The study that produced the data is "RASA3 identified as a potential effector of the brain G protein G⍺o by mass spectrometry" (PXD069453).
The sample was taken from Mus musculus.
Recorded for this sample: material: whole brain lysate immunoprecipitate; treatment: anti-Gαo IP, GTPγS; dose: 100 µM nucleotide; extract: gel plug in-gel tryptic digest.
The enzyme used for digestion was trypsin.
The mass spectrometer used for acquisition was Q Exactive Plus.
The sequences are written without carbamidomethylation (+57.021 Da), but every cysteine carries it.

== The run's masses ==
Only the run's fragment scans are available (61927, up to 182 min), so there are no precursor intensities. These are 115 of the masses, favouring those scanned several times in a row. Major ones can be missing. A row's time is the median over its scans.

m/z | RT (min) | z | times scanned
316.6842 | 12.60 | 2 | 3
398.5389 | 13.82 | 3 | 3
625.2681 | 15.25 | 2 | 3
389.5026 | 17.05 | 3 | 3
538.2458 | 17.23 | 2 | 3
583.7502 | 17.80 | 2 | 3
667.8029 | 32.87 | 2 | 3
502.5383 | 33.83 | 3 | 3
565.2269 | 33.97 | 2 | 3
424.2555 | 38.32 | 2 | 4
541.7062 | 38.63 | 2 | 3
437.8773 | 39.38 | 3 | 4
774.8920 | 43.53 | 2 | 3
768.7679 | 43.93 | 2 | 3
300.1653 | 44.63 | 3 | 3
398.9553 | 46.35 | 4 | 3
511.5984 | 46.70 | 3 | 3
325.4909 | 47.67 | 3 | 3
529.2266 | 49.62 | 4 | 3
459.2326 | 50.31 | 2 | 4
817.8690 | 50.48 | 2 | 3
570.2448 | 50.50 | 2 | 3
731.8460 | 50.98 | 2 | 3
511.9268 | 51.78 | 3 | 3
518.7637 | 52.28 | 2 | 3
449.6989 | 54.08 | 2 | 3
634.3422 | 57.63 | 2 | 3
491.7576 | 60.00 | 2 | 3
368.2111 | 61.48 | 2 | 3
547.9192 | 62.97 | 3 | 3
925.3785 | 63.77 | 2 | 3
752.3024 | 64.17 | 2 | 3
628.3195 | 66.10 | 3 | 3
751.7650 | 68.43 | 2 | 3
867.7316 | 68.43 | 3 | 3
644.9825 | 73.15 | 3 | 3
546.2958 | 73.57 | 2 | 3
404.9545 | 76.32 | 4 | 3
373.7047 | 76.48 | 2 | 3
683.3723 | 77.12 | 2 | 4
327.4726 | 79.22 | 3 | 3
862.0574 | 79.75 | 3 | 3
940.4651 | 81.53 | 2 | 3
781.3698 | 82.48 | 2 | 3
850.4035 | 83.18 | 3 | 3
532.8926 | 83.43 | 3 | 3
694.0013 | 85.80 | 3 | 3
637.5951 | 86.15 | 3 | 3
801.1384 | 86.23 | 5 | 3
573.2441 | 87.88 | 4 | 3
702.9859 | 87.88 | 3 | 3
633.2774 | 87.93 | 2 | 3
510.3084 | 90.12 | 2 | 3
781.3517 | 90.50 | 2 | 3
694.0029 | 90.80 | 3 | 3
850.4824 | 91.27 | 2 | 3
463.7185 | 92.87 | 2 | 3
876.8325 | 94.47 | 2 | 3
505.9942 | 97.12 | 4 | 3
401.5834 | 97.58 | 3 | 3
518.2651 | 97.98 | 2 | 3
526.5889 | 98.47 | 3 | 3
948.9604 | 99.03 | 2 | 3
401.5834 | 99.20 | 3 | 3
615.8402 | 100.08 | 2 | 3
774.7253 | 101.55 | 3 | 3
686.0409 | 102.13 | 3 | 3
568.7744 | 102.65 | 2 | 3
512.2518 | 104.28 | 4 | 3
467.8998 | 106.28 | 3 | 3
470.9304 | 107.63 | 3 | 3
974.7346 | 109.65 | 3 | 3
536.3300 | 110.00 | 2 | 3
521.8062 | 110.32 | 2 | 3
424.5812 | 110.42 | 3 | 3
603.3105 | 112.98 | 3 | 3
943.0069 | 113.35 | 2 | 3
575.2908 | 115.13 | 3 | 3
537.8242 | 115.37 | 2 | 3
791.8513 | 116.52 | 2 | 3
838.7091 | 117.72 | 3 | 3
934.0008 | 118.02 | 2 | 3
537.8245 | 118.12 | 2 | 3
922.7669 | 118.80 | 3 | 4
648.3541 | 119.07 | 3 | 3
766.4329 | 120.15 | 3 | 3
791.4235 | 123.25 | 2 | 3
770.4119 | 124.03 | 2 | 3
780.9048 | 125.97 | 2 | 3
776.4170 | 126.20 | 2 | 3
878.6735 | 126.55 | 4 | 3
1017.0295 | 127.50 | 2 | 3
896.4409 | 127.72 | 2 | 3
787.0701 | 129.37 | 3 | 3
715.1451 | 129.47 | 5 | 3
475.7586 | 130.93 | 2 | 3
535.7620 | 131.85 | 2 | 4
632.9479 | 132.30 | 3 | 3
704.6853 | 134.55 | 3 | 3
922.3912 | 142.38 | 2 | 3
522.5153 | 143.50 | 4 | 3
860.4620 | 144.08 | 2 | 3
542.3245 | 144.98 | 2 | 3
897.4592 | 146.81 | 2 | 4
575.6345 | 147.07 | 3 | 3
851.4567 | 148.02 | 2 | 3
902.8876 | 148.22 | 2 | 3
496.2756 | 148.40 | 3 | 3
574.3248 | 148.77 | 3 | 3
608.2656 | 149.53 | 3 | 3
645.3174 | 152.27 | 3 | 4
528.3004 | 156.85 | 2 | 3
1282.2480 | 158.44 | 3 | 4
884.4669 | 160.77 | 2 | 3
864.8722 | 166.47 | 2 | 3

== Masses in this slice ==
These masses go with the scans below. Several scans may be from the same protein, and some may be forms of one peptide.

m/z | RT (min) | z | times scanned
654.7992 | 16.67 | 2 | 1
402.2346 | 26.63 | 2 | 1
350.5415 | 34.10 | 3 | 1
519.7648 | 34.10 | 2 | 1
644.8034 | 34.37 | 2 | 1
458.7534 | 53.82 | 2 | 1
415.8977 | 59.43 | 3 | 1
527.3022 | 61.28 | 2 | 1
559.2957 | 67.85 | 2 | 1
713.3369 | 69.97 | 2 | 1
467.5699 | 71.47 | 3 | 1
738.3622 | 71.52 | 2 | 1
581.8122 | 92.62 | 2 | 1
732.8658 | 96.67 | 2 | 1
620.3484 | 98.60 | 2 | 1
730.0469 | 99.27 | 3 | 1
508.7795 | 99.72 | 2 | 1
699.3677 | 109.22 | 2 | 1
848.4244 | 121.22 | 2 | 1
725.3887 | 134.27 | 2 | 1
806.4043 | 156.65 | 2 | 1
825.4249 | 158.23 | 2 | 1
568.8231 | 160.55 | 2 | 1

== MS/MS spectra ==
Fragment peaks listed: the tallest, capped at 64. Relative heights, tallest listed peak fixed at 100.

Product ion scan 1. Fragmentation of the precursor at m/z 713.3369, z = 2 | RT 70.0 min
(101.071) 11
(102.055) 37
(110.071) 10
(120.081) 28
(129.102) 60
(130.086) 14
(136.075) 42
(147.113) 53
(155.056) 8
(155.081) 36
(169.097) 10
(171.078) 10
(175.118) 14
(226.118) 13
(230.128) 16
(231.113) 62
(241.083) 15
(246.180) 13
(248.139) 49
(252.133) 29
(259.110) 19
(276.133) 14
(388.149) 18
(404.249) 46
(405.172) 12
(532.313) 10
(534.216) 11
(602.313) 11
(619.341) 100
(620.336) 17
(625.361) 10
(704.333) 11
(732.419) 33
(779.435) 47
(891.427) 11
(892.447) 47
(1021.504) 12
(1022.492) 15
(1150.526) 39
Peak assignments: 147.113 [y1 +K] | 246.180 [y2 +V] | 404.249 [y4 +SA] | 532.313 [y5 +Q] | 619.341 [y6 +S] | 732.419 [y7 +I] | 892.447 [y8 +C] | 1021.504 [y9 +E] | 1150.526 [y10 +E] | 276.133 [b2 +QF] | 405.172 [b3 +E] | 534.216 [b4 +E] | 129.102 [y1-H2O] | 130.086 [y1-NH3] | 602.313 [y6-NH3] | 259.110 [b2-NH3] | 388.149 [b3-NH3] | 101.071 [a1] | 248.139 [a2] | 704.333 [prec-H2O^2] | 102.055 [imm(E)] | 120.081 [imm(F)]
Match: QFEECISQSAVK
How sure: 99%
Source protein: Mitofusin-2 (Mfn2, Q80U63)

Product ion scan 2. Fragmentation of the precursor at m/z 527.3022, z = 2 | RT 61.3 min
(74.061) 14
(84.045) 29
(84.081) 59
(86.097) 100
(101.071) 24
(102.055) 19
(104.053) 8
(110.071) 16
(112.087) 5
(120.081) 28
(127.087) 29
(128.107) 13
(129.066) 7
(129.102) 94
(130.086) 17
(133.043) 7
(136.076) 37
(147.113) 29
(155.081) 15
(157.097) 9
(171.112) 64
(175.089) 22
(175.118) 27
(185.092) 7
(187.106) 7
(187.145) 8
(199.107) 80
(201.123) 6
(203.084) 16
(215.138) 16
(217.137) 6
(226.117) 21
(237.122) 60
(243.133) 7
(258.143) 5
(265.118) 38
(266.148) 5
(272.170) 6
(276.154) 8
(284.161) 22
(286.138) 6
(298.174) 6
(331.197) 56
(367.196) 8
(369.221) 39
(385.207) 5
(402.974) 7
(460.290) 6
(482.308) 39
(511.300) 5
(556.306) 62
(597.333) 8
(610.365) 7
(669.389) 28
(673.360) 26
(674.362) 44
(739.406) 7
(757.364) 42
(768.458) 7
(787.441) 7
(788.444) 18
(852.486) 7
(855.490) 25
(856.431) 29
Peak assignments: 147.113 [y1 +K] | 331.197 [y3 +PS] | 556.306 [y5 +PQ] | 669.389 [y6 +L] | 768.458 [y7 +V] | 855.490 [y8 +S] | 199.107 [b2 +TP] | 286.138 [b3 +S] | 385.207 [b4 +V] | 129.102 [y1-H2O] | 130.086 [y1-NH3] | 367.196 [b4-H2O] | 74.061 [a1] | 171.112 [a2] | 258.143 [a3] | 266.148 [PSV-H2O internal] | 284.161 [PSV internal] | 84.045 [imm(Q-NH3)] | 84.081 [imm(K-NH3)] | 86.097 [imm(L/I)] | 101.071 [imm(Q)]
Match: TPSVLPQPSK
How sure: 99%
Source protein: Bridge-like lipid transfer protein family member 3B (Bltp3b, A2RSJ4)

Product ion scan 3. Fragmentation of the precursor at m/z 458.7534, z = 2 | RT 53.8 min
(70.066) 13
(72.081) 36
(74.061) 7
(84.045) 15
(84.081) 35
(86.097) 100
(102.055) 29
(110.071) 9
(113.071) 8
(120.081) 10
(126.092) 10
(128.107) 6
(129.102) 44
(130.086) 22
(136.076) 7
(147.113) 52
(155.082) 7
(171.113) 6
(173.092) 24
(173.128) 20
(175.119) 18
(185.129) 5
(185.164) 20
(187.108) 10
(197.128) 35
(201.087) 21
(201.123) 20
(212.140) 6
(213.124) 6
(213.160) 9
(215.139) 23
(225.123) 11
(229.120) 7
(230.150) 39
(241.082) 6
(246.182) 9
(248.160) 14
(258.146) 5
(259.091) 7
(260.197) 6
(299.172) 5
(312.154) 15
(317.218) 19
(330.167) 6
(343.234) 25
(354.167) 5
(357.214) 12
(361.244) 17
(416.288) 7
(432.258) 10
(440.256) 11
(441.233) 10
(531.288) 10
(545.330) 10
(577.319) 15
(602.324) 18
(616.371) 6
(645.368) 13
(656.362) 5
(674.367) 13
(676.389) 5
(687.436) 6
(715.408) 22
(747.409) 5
Peak assignments: 147.113 [y1 +K] | 246.182 [y2 +V] | 317.218 [y3 +A] | 416.288 [y4 +V] | 545.330 [y5 +E] | 674.367 [y6 +E] | 129.102 [y1-H2O] | 130.086 [y1-NH3] | 656.362 [y6-H2O] | 225.123 [b2-H2O] | 354.167 [b3-H2O] | 102.055 [a1] | 215.139 [a2] | 72.081 [imm(V)] | 84.045 [imm(E-H2O)] | 84.081 [imm(K-NH3)] | 86.097 [imm(L/I)]
Match: ELEEVAVK
How sure: 98%
Source protein: T-complex protein 11-like protein 1 (Tcp11l1, Q8BTG3)

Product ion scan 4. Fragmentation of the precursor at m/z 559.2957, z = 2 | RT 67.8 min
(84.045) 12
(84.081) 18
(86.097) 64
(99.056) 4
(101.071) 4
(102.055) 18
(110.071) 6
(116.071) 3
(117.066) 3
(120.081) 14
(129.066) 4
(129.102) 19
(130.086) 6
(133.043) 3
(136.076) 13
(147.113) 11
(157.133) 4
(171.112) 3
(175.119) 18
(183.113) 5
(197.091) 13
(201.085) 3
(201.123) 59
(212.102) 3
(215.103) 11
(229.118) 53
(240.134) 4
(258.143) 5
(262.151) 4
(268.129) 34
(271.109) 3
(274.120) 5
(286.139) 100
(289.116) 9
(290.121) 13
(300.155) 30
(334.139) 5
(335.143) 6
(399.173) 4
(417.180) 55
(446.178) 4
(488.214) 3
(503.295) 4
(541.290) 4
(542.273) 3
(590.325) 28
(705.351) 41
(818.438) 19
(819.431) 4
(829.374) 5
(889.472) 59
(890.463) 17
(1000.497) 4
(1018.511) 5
Peak assignments: 175.119 [y1 +R] | 262.151 [y2 +S] | 503.295 [y4 +LQ] | 590.325 [y5 +S] | 705.351 [y6 +D] | 818.438 [y7 +L] | 889.472 [y8 +A] | 1018.511 [y9 +E] | 229.118 [b2 +VE] | 300.155 [b3 +A] | 1000.497 [y9-H2O] | 201.123 [a2] | 201.085 [EA internal] | 84.045 [imm(E-H2O)] | 86.097 [imm(L/I)] | 101.071 [imm(Q)] | 102.055 [imm(E)]
Match: VEALDSLQSR
How sure: 99%
Source protein: Mitofusin-2 (Mfn2, Q80U63)

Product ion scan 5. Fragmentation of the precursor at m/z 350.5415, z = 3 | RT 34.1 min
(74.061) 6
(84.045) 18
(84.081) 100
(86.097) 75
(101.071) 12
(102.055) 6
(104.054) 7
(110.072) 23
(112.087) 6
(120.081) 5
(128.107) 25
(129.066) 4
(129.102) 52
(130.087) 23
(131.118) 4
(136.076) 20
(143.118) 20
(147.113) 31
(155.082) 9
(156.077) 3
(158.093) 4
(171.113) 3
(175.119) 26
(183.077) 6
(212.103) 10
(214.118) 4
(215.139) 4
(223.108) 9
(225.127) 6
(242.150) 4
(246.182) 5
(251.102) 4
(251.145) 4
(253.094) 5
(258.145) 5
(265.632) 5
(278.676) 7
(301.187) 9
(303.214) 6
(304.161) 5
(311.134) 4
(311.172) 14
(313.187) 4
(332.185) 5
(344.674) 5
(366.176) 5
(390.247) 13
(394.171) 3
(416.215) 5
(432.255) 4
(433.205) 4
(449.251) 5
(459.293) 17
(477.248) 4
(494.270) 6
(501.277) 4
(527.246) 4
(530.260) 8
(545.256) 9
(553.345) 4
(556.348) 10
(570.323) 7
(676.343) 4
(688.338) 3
Peak assignments: 147.113 [y1 +K] | 74.061 [y1^2] | 246.182 [y2 +V] | 459.293 [y4 +NV] | 556.348 [y5 +P] | 278.676 [y5^2] | 494.270 [b4] | 129.102 [y1-H2O] | 130.087 [y1-NH3] | 477.248 [b4-NH3] | 688.338 [b6-NH3] | 344.674 [b6-NH3^2] | 311.172 [PNV internal] | 313.187 [NVV internal] | 366.176 [LDH internal] | 84.081 [imm(K-NH3)] | 86.097 [imm(L/I)] | 110.072 [imm(H)]
Match: KLDHPNVVK
How sure: 95%
Source protein: Calcium/calmodulin-dependent protein kinase kinase 2 (Camkk2, Q8C078)

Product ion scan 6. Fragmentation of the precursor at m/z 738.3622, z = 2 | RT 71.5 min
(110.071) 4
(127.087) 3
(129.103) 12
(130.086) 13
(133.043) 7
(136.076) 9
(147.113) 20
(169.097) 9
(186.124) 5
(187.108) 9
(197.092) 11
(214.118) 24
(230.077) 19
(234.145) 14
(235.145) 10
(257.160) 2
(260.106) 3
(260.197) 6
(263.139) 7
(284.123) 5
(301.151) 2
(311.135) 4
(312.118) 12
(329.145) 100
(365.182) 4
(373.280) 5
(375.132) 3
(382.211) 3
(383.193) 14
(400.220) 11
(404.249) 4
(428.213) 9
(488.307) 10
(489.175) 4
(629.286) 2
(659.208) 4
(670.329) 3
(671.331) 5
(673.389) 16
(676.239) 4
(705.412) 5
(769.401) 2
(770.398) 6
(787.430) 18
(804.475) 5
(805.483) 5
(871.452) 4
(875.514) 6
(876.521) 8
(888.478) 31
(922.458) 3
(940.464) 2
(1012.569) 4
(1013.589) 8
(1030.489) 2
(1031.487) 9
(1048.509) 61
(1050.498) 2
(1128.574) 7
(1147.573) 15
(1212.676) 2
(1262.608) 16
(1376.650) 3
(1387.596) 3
Peak assignments: 147.113 [y1 +K] | 260.197 [y2 +I] | 373.280 [y3 +L] | 488.307 [y4 +D] | 673.389 [y6 +GQ] | 787.430 [y7 +N] | 888.478 [y8 +T] | 1048.509 [y9 +C] | 1147.573 [y10 +V] | 1262.608 [y11 +D] | 1376.650 [y12 +N] | 214.118 [b2 +VN] | 329.145 [b3 +D] | 428.213 [b4 +V] | 129.103 [y1-H2O] | 130.086 [y1-NH3] | 770.398 [y7-NH3] | 871.452 [y8-NH3] | 1030.489 [y9-H2O] | 1031.487 [y9-NH3] | 197.092 [b2-NH3] | 311.135 [b3-H2O] | 312.118 [b3-NH3] | 186.124 [a2] | 301.151 [a3] | 400.220 [a4] | 230.077 [ND internal] | 260.106 [VC internal] | 375.132 [DVC internal] | 489.175 [NDVC internal] | 133.043 [imm(C(cam))]
Match: VNDVCTNGQDLIK
How sure: 99%
Source protein: Spectrin alpha chain, non-erythrocytic 1 (Sptan1, P16546)

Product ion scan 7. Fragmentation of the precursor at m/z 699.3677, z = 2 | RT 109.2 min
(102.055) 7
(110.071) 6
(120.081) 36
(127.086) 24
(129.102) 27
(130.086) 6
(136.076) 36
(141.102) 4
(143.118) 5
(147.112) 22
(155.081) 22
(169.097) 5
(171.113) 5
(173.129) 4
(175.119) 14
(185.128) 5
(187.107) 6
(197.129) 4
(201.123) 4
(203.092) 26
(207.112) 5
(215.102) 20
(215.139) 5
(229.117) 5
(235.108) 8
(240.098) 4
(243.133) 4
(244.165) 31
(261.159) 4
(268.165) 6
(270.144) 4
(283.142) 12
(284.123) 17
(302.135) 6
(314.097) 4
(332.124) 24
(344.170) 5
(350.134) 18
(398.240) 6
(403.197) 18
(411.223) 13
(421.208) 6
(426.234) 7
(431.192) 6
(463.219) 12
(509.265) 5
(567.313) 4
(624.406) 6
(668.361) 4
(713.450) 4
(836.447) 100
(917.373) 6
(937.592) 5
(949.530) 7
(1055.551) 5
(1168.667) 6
Peak assignments: 147.112 [y1 +K] | 411.223 [y3 +TY] | 567.313 [y5 +GV] | 668.361 [y6 +T] | 836.447 [y8 +PA] | 949.530 [y9 +L] | 215.102 [b2 +VD] | 302.135 [b3 +S] | 129.102 [y1-H2O] | 130.086 [y1-NH3] | 284.123 [b3-H2O] | 431.192 [b4-H2O] | 187.107 [a2] | 141.102 [PA-CO internal] | 169.097 [PA internal] | 173.129 [VT-CO internal] | 201.123 [VT internal] | 207.112 [SF-CO internal] | 235.108 [SF internal] | 261.159 [FL internal] | 270.144 [PAT internal] | 332.124 [DSF-H2O internal] | 350.134 [DSF internal] | 421.208 [GVTY internal] | 426.234 [PATGV internal] | 463.219 [DSFL internal] | 120.081 [imm(F)] | 136.076 [imm(Y)]
Match: VDSFLPATGVTYK
How sure: 99%
Source protein: Protein FAM171B (Fam171b, Q14CH0)

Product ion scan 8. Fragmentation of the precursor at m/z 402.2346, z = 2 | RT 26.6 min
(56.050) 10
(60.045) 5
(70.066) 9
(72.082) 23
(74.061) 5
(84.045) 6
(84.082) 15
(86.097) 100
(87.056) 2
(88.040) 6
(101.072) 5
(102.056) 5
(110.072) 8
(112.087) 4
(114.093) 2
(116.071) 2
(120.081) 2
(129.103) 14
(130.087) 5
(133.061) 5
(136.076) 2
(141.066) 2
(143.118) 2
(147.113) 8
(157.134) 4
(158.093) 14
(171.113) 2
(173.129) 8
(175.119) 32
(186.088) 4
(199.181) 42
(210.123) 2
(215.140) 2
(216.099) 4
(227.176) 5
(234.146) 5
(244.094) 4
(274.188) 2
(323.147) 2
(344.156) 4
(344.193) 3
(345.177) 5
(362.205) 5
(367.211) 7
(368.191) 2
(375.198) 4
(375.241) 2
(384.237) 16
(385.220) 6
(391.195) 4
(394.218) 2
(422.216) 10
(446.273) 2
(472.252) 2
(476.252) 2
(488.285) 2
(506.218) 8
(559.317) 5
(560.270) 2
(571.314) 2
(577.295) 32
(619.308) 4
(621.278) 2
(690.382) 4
Peak assignments: 147.113 [y1 +K] | 234.146 [y2 +S] | 362.205 [y3 +Q] | 476.252 [y4 +N] | 577.295 [y5 +T] | 690.382 [y6 +I] | 227.176 [b2 +LI] | 129.103 [y1-H2O] | 130.087 [y1-NH3] | 344.193 [y3-H2O] | 345.177 [y3-NH3] | 560.270 [y5-NH3] | 199.181 [a2] | 215.140 [IT internal] | 216.099 [TN internal] | 344.156 [TNQ internal] | 60.045 [imm(S)] | 74.061 [imm(T)] | 84.045 [imm(Q-NH3)] | 84.082 [imm(K-NH3)] | 86.097 [imm(L/I)] | 87.056 [imm(N)] | 101.072 [imm(Q)]
Match: LITNQSK
How sure: 99%
Source protein: Bridge-like lipid transfer protein family member 3B (Bltp3b, A2RSJ4)

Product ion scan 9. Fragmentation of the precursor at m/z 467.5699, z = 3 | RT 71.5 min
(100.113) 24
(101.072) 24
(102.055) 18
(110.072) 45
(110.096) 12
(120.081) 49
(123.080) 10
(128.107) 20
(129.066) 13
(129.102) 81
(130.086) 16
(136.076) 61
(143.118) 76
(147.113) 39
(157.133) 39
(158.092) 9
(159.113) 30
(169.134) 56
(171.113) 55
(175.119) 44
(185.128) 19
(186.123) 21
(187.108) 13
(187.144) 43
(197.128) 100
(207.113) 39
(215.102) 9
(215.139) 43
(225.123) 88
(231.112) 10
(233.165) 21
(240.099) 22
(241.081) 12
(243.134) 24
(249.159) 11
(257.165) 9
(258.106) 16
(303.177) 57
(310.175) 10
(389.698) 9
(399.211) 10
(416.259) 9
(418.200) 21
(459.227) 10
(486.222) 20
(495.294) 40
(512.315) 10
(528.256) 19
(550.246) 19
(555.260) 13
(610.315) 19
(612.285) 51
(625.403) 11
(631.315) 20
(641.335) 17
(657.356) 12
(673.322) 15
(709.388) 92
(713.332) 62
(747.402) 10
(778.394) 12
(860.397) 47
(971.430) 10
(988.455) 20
Peak assignments: 175.119 [y1 +R] | 303.177 [y3 +GA] | 418.200 [y4 +D] | 555.260 [y5 +H] | 612.285 [y6 +G] | 713.332 [y7 +T] | 860.397 [y8 +F] | 988.455 [y9 +Q] | 171.113 [b2 +VA] | 158.092 [y1-NH3] | 971.430 [y9-NH3] | 486.222 [y9-NH3^2] | 550.246 [y10-H2O^2] | 143.118 [a2] | 101.072 [imm(Q)] | 102.055 [imm(E)] | 110.072 [imm(H)] | 120.081 [imm(F)]
Match: VALEQFTGHDGAR
How sure: 99%
Source protein: Tectonin beta-propeller repeat-containing protein 1 (Tecpr1, Q80VP0)

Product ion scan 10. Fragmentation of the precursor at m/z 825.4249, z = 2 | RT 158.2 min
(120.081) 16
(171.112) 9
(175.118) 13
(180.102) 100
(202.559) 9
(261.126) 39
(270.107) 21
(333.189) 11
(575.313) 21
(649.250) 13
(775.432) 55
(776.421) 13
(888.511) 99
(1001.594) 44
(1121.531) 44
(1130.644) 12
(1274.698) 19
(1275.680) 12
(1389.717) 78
Peak assignments: 175.118 [y1 +R] | 333.189 [y3 +SA] | 575.313 [y5 +LE] | 775.432 [y7 +SL] | 888.511 [y8 +L] | 1001.594 [y9 +I] | 1130.644 [y10 +E] | 1274.698 [y12 +GS] | 1389.717 [y13 +D] | 261.126 [b2 +LM[+15.9949]] | 649.250 [b6]
Match: LM[+15.9949]DGSEILSLLESAR
How sure: 99%
Source protein: Band 4.1-like protein 3 (Epb41l3, Q9WV92)

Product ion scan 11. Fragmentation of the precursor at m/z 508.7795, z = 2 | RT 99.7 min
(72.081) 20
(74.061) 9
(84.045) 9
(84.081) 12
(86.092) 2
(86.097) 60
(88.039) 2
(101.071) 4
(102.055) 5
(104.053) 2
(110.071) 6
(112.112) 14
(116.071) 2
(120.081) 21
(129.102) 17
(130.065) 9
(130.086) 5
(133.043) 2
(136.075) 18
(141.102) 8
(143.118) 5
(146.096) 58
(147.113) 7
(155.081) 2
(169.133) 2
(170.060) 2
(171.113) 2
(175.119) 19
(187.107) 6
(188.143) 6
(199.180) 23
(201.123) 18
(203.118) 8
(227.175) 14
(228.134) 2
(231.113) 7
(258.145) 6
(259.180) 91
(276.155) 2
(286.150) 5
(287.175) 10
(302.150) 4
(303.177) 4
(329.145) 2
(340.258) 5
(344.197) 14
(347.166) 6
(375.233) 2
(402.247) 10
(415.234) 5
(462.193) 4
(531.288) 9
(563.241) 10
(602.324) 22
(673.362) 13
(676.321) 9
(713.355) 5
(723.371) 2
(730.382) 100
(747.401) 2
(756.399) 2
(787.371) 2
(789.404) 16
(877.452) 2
Peak assignments: 175.119 [y1 +R] | 303.177 [y2 +Q] | 402.247 [y3 +V] | 531.288 [y4 +E] | 602.324 [y5 +A] | 673.362 [y6 +A] | 730.382 [y7 +G] | 877.452 [y8 +F] | 287.175 [b2 +[+26.0157]-LF] | 344.197 [b3 +G] | 415.234 [b4 +A] | 286.150 [y2-NH3] | 713.355 [y7-NH3] | 112.112 [a1] | 259.180 [a2] | 228.134 [VQ internal] | 329.145 [GAAE internal] | 72.081 [imm(V)] | 84.045 [imm(E-H2O)] | 86.097 [imm(L/I)] | 101.071 [imm(Q)] | 102.055 [imm(E)] | 120.081 [imm(F)]
Match: [+26.0157]-LFGAAEVQR
How sure: 90%
Source protein: Spectrin alpha chain, non-erythrocytic 1 (Sptan1, P16546)

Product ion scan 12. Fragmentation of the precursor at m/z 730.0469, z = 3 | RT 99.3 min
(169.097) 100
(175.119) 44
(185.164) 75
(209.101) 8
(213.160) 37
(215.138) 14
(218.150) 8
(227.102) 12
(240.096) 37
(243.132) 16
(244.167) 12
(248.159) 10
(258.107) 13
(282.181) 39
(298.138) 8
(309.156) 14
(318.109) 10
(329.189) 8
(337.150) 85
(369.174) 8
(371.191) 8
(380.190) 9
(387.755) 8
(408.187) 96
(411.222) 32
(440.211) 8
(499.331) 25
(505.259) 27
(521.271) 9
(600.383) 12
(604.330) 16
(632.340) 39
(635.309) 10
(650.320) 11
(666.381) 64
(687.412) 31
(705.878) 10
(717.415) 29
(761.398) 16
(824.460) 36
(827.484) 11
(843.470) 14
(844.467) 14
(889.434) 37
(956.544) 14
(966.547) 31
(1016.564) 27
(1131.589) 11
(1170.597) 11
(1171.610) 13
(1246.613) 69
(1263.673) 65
Peak assignments: 175.119 [y1 +R] | 499.331 [y4 +PVK] | 600.383 [y5 +T] | 687.412 [y6 +S] | 824.460 [y7 +H] | 966.547 [y9 +AA] | 1263.673 [y12 +PEA] | 632.340 [y12^2] | 705.878 [y13^2 +F] | 240.096 [b2 +[-17.0265]-QQ] | 337.150 [b3 +P] | 408.187 [b4 +A] | 521.271 [b5 +L] | 650.320 [b6 +E] | 761.398 [y14-NH3^2] | 309.156 [a3] | 380.190 [a4] | 169.097 [PA internal] | 209.101 [AH internal] | 215.138 [LE-CO internal] | 227.102 [PE internal] | 243.132 [LE internal] | 258.107 [EQ internal] | 282.181 [PAL internal] | 298.138 [PEA internal] | 369.174 [PEAA internal] | 371.191 [LEQ internal] | 411.222 [PALE internal] | 440.211 [PEAAA internal]
Match: [-17.0265]-QQPALEQFPEAAAHSTPVKR
How sure: 90%
Source protein: Band 4.1-like protein 3 (Epb41l3, Q9WV92)

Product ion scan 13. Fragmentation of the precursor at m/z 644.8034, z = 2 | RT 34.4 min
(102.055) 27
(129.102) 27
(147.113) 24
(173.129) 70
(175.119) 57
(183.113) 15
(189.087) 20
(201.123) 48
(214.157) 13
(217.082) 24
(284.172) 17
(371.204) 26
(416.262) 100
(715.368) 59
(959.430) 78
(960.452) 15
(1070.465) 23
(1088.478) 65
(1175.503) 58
Peak assignments: 147.113 [y1 +K] | 284.172 [y2 +H] | 371.204 [y3 +S] | 715.368 [y7] | 959.430 [y9 +DE] | 1088.478 [y10 +E] | 1175.503 [y11 +S] | 201.123 [b2 +IS] | 129.102 [y1-H2O] | 1070.465 [y10-H2O] | 183.113 [b2-H2O] | 173.129 [a2] | 189.087 [SE-CO internal] | 217.082 [SE internal] | 102.055 [imm(E)]
Match: ISEDESSGLSHK
How sure: 99%
Source protein: Bridge-like lipid transfer protein family member 3B (Bltp3b, A2RSJ4)

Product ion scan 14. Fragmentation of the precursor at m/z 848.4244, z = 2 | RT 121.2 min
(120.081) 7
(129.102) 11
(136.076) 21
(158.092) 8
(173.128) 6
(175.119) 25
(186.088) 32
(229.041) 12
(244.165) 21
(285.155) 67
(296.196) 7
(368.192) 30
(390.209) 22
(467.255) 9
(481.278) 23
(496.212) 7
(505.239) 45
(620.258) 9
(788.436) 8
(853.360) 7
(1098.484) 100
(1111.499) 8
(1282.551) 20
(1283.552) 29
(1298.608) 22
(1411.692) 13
Peak assignments: 175.119 [y1 +R] | 390.209 [y3 +SQ] | 505.239 [y4 +D] | 620.258 [y5 +N[+0.9840]] | 1098.484 [y9] | 1298.608 [y11 +TV] | 1411.692 [y12 +I] | 186.088 [b2 +NA] | 285.155 [b3 +V] | 481.278 [b5-H2O] | 158.092 [a2] | 120.081 [imm(F)] | 136.076 [imm(Y)]
Match: NAVITVPAYFN[+0.9840]DSQR
How sure: 98%
Source protein: Stress-70 protein, mitochondrial (Hspa9, P38647) (or a close relative)

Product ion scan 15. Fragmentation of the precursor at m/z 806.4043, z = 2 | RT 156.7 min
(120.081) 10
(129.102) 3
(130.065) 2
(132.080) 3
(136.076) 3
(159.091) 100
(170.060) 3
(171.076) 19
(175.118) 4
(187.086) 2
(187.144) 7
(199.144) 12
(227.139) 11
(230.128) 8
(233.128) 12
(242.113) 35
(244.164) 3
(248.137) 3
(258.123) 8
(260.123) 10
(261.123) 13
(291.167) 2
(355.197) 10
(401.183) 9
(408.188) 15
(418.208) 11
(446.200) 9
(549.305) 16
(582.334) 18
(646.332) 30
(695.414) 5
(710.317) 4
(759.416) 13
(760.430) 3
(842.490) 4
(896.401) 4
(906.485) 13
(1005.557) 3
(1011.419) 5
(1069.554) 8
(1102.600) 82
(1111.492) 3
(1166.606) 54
Peak assignments: 175.118 [y1 +R] | 646.332 [y5] | 759.416 [y6 +L] | 906.485 [y7 +F] | 1069.554 [y8 +Y] | 1166.606 [y9 +P] | 260.123 [b3 +STA] | 446.200 [b4 +W] | 582.334 [y5-CH4SO] | 695.414 [y6-CH4SO] | 842.490 [y7-CH4SO] | 1102.600 [y9-CH4SO] | 171.076 [b2-H2O] | 242.113 [b3-H2O] | 418.208 [a4] | 230.128 [AW-CO internal] | 233.128 [PY-CO internal] | 258.123 [AW internal] | 261.123 [PY internal] | 408.188 [PYF internal] | 120.081 [imm(F)] | 136.076 [imm(Y)] | 159.091 [imm(W)]
Match: STAWPYFLPM[+15.9949]LNR
How sure: 99%
Source protein: V-type proton ATPase subunit H (Atp6v1h, Q8BVE3)

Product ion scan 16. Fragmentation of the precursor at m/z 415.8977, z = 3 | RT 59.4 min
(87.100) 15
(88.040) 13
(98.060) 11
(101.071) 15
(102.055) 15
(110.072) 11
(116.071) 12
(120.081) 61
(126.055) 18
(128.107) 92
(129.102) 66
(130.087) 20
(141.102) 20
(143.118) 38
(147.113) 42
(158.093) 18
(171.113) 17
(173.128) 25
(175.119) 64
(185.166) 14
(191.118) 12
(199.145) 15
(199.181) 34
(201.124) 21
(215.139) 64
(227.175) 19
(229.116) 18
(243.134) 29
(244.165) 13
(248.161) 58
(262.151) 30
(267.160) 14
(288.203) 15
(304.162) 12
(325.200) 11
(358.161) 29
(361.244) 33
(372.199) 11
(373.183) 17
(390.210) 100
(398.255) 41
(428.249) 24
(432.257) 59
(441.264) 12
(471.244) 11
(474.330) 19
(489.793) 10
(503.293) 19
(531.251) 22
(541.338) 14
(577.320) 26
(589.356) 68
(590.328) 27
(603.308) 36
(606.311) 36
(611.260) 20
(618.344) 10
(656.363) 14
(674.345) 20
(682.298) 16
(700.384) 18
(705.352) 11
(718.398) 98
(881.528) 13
Against scan 4, this peptide measures about 128.09 Da heavier. Shared peaks include that scan's y1, y2, y4, y5 and y6. Moved by the same mass: scan 4's b3 to 428.249 (b4 here).
Peak assignments: 175.119 [y1 +R] | 262.151 [y2 +S] | 390.210 [y3 +Q] | 503.293 [y4 +L] | 590.328 [y5 +S] | 705.352 [y6 +D] | 428.249 [b4] | 541.338 [b5 +L] | 656.363 [b6 +D] | 372.199 [b7^2 +S] | 158.093 [y1-NH3] | 373.183 [y3-NH3] | 88.040 [imm(D)] | 101.071 [imm(Q)] | 102.055 [imm(E)]
Match: KVEALDSLQSR
How sure: 99%
Source protein: Mitofusin-2 (Mfn2, Q80U63)
Probably mixed in: IEDIITK, charge 2, m/z 416.25; its peaks: 147.113 [y1] | 243.134 [b2] | 248.161 [y2] | 358.161 [b3] | 361.244 [y3] | 471.244 [b4] | 474.330 [y4] | 589.356 [y5] | 718.398 [y6]

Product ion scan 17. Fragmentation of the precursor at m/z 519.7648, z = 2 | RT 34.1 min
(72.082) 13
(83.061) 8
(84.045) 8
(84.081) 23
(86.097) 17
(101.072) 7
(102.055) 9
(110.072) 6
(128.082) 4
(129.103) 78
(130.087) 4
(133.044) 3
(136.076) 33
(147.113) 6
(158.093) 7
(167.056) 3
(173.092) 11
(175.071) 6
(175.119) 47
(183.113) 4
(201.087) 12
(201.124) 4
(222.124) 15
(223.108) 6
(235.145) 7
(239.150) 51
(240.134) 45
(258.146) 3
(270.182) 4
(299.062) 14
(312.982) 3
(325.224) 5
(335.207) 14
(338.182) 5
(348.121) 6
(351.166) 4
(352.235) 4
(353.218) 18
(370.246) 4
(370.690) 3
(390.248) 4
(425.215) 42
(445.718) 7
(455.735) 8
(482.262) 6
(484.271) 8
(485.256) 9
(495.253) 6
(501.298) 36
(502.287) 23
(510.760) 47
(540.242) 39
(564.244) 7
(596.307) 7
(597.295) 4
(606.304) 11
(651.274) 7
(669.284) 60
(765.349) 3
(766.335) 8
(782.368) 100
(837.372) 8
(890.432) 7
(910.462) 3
Peak assignments: 175.119 [y1 +R] | 338.182 [y2 +Y] | 425.215 [y3 +S] | 540.242 [y4 +D] | 669.284 [y5 +E] | 782.368 [y6 +L] | 910.462 [y7 +K] | 455.735 [y7^2] | 370.246 [b3 +QKL] | 158.093 [y1-NH3] | 651.274 [y5-H2O] | 765.349 [y6-NH3] | 239.150 [b2-H2O] | 240.134 [b2-NH3] | 352.235 [b3-H2O] | 353.218 [b3-NH3] | 482.262 [b4-NH3] | 596.307 [b5-H2O] | 101.072 [a1] | 510.760 [prec-H2O^2] | 84.045 [imm(E-H2O)] | 84.081 [imm(K-NH3)] | 86.097 [imm(L/I)] | 102.055 [imm(E)] | 136.076 [imm(Y)]
Match: QKLEDSYR
How sure: 99%
Source protein: Spectrin alpha chain, non-erythrocytic 1 (Sptan1, P16546)

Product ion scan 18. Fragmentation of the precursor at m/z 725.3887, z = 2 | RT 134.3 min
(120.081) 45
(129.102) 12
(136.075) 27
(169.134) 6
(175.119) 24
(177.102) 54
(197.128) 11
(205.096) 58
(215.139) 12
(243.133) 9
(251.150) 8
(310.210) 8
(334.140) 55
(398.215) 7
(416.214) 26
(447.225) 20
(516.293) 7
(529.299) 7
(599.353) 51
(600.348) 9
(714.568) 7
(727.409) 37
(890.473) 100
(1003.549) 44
Peak assignments: 175.119 [y1 +R] | 599.353 [y5] | 727.409 [y6 +Q] | 890.473 [y7 +Y] | 1003.549 [y8 +L] | 205.096 [b2 +GF] | 334.140 [b3 +E] | 447.225 [b4 +L] | 177.102 [a2] | 215.139 [EL-CO internal] | 243.133 [EL internal] | 120.081 [imm(F)] | 136.075 [imm(Y)]
Match: GFELLYQPEVVR
How sure: 99%
Source protein: Splicing regulator ARVCF (Arvcf, P98203)

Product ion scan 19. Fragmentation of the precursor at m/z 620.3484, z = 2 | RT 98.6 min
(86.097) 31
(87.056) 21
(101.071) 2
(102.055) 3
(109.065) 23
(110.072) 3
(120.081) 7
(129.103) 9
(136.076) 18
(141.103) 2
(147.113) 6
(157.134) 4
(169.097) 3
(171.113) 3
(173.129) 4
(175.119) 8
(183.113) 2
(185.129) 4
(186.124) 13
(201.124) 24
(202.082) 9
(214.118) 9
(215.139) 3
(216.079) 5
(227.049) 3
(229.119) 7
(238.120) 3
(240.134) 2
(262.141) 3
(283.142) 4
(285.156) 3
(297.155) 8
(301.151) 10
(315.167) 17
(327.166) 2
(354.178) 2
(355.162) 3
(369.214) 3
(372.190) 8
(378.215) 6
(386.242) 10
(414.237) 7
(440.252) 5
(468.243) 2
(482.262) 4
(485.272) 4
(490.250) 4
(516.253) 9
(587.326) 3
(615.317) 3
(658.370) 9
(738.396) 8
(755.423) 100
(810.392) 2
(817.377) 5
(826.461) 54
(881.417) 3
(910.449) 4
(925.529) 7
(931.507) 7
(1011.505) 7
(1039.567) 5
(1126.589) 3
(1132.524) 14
Peak assignments: 175.119 [y1 +R] | 658.370 [y5] | 755.423 [y6 +P] | 378.215 [y6^2] | 826.461 [y7 +A] | 925.529 [y8 +V] | 1039.567 [y9 +N] | 201.124 [b2 +LS] | 315.167 [b3 +N] | 414.237 [b4 +V] | 485.272 [b5 +A] | 738.396 [y6-NH3] | 183.113 [b2-H2O] | 297.155 [b3-H2O] | 468.243 [b5-NH3] | 173.129 [a2] | 386.242 [a4] | 141.103 [AP-CO internal] | 169.097 [AP internal] | 171.113 [VA internal] | 186.124 [NV-CO internal] | 202.082 [SN internal] | 214.118 [NV internal] | 283.142 [SNV-H2O internal] | 285.156 [NVA internal] | 301.151 [SNV internal] | 372.190 [SNVA internal] | 86.097 [imm(L/I)] | 87.056 [imm(N)]
Match: LSNVAPPCILR
How sure: 99%
Source protein: Microtubule-associated protein RP/EB family member 3 (Mapre3, Q6PER3)

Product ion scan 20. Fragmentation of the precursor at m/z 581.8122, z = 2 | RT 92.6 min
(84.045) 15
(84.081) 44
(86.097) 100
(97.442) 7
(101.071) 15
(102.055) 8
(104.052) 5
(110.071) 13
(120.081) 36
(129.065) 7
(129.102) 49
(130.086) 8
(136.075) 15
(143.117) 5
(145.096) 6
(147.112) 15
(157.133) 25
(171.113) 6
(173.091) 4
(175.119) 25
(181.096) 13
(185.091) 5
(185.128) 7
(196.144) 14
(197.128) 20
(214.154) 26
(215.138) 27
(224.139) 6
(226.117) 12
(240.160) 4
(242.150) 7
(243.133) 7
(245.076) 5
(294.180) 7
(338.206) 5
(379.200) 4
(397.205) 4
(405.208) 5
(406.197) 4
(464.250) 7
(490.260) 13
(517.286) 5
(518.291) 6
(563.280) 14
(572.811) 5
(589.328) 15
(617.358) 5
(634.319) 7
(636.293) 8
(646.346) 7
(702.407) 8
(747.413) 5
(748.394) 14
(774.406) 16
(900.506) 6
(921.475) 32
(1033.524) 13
Peak assignments: 175.119 [y1 +R] | 405.208 [y3 +TE] | 518.291 [y4 +L] | 646.346 [y5 +Q] | 774.406 [y6 +Q] | 921.475 [y7 +F] | 242.150 [b2 +QI] | 379.200 [y6-NH3^2] | 224.139 [b2-H2O] | 101.071 [a1] | 214.154 [a2] | 572.811 [prec-H2O^2] | 84.045 [imm(E-H2O)] | 86.097 [imm(L/I)] | 102.055 [imm(E)] | 120.081 [imm(F)]
Match: QIFQQLTER
How sure: 99%
Source protein: Tectonin beta-propeller repeat-containing protein 1 (Tecpr1, Q80VP0)

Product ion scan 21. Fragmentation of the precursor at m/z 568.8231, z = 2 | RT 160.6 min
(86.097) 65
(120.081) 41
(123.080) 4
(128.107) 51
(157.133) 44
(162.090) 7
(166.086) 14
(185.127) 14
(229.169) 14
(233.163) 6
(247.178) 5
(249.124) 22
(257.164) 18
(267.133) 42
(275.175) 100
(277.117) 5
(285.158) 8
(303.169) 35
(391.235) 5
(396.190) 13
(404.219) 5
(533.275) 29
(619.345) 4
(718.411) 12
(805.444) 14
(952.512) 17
Peak assignments: 391.235 [y3 +LMK] | 619.345 [y5 +LD] | 718.411 [y6 +V] | 805.444 [y7 +S] | 952.512 [y8 +F] | 185.127 [b2 +AI] | 157.133 [a2] | 86.097 [imm(L/I)] | 120.081 [imm(F)]
Match: AIFSVLDLMK
How sure: 99%
Source protein: T-complex protein 11-like protein 1 (Tcp11l1, Q8BTG3)

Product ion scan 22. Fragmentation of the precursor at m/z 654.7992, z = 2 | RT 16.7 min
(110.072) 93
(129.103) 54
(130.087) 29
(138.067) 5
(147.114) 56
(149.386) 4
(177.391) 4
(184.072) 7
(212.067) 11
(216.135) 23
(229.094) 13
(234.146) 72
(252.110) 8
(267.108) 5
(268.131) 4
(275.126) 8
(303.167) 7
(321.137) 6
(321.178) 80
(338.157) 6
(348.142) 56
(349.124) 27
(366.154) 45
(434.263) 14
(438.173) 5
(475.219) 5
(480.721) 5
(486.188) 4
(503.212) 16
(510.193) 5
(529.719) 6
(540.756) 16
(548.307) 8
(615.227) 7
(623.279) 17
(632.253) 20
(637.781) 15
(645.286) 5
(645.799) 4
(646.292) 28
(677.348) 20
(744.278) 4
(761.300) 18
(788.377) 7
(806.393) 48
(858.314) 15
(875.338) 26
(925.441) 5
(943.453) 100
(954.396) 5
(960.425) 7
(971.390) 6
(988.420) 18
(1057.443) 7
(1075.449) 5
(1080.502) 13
Peak assignments: 147.114 [y1 +K] | 234.146 [y2 +S] | 321.178 [y3 +S] | 434.263 [y4 +I] | 548.307 [y5 +N] | 677.348 [y6 +E] | 806.393 [y7 +E] | 943.453 [y8 +H] | 1080.502 [y9 +H] | 540.756 [y9^2] | 229.094 [b2 +NN] | 366.154 [b3 +H] | 503.212 [b4 +H] | 632.253 [b5 +E] | 761.300 [b6 +E] | 875.338 [b7 +N] | 438.173 [b7^2] | 988.420 [b8 +I] | 1075.449 [b9 +S] | 129.103 [y1-H2O] | 130.087 [y1-NH3] | 216.135 [y2-H2O] | 303.167 [y3-H2O] | 788.377 [y7-H2O] | 925.441 [y8-H2O] | 212.067 [b2-NH3] | 348.142 [b3-H2O] | 349.124 [b3-NH3] | 486.188 [b4-NH3] | 615.227 [b5-NH3] | 744.278 [b6-NH3] | 858.314 [b7-NH3] | 971.390 [b8-NH3] | 1057.443 [b9-H2O] | 529.719 [b9-NH3^2] | 338.157 [a3] | 475.219 [a4] | 960.425 [a8] | 645.799 [prec-H2O^2] | 646.292 [prec-NH3^2] | 252.110 [NH internal] | 267.108 [HE internal] | 275.126 [HH internal] | 510.193 [HEEN internal] | 110.072 [imm(H)]
Match: NNHHEENISSK
How sure: 99%
Source protein: Spectrin alpha chain, non-erythrocytic 1 (Sptan1, P16546)

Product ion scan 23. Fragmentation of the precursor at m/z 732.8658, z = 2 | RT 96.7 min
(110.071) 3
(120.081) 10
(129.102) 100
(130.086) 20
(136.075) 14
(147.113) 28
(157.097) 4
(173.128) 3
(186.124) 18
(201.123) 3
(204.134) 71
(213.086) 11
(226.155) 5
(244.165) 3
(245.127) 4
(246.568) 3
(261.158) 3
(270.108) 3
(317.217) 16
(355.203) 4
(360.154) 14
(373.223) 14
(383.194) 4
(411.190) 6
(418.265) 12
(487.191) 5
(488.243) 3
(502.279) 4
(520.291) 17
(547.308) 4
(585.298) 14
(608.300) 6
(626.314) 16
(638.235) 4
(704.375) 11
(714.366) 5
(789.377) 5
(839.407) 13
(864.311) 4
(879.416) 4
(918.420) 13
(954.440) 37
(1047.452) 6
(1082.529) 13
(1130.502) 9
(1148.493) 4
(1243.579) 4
Peak assignments: 147.113 [y1 +K] | 204.134 [y2 +G] | 317.217 [y3 +I] | 418.265 [y4 +T] | 547.308 [y5 +E] | 839.407 [y7 +YE] | 954.440 [y8 +D] | 1082.529 [y9 +K] | 270.108 [b3 +[-17.0265]-QAS] | 383.194 [b4 +L] | 626.314 [b6 +KD] | 789.377 [b7 +Y] | 918.420 [b8 +E] | 1047.452 [b9 +E] | 129.102 [y1-H2O] | 130.086 [y1-NH3] | 186.124 [y2-H2O] | 608.300 [b6-H2O] | 1130.502 [b10-H2O] | 1243.579 [b11-H2O] | 173.128 [SL-CO internal] | 201.123 [SL internal] | 136.075 [imm(Y)]
Match: [-17.0265]-QASLKDYEETIGK
How sure: 99%
Source protein: Alpha-aminoadipic semialdehyde dehydrogenase (Aldh7a1, Q9DBF1)

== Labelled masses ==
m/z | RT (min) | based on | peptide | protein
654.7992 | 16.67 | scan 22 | NNHHEENISSK | Sptan1
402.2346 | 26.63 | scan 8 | LITNQSK | Bltp3b
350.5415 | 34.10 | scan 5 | KLDHPNVVK | Camkk2
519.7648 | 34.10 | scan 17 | QKLEDSYR | Sptan1
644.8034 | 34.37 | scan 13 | ISEDESSGLSHK | Bltp3b
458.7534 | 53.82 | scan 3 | ELEEVAVK | Tcp11l1
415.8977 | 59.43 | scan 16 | KVEALDSLQSR | Mfn2
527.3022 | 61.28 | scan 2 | TPSVLPQPSK | Bltp3b
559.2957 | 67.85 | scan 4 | VEALDSLQSR | Mfn2
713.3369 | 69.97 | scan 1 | QFEECISQSAVK | Mfn2
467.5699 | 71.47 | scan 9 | VALEQFTGHDGAR | Tecpr1
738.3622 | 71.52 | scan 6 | VNDVCTNGQDLIK | Sptan1
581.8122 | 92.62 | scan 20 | QIFQQLTER | Tecpr1
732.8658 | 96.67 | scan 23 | [-17.0265]-QASLKDYEETIGK | Aldh7a1
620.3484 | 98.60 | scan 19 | LSNVAPPCILR | Mapre3
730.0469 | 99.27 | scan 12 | [-17.0265]-QQPALEQFPEAAAHSTPVKR | Epb41l3
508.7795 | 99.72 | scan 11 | [+26.0157]-LFGAAEVQR | Sptan1
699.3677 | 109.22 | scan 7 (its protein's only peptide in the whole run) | VDSFLPATGVTYK | Fam171b (rests on one peptide)
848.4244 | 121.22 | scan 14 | NAVITVPAYFN[+0.9840]DSQR | Hspa9 (or a close relative)
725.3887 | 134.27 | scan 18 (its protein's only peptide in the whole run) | GFELLYQPEVVR | Arvcf (rests on one peptide)
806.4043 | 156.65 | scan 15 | STAWPYFLPM[+15.9949]LNR | Atp6v1h
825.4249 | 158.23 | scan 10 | LM[+15.9949]DGSEILSLLESAR | Epb41l3
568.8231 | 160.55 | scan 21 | AIFSVLDLMK | Tcp11l1

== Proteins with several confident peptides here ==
- Scans 1, 4 and 16: 3 peptides of Mitofusin-2 (Mfn2, Q80U63). These scans cover residues 344-355 and 720-730 of its 757 residues.
- Scans 2, 8 and 13: 3 peptides of Bridge-like lipid transfer protein family member 3B (Bltp3b, A2RSJ4). These scans cover residues 209-215, 441-450 and 974-985 of its 1457 residues.
- Scans 3 and 21: 2 peptides of T-complex protein 11-like protein 1 (Tcp11l1, Q8BTG3). These scans cover residues 214-223 and 475-482 of its 509 residues.
- Scans 6, 11, 17 and 22: 4 peptides of Spectrin alpha chain, non-erythrocytic 1 (Sptan1, P16546). These scans cover residues 38-45, 251-259, 1926-1938 and 1940-1950 of its 2472 residues.
- Scans 9 and 20: 2 peptides of Tectonin beta-propeller repeat-containing protein 1 (Tecpr1, Q80VP0). These scans cover residues 586-594 and 636-648 of its 1166 residues.
- Scans 10 and 12: 2 peptides of Band 4.1-like protein 3 (Epb41l3, Q9WV92). These scans cover residues 49-68 and 631-645 of its 929 residues.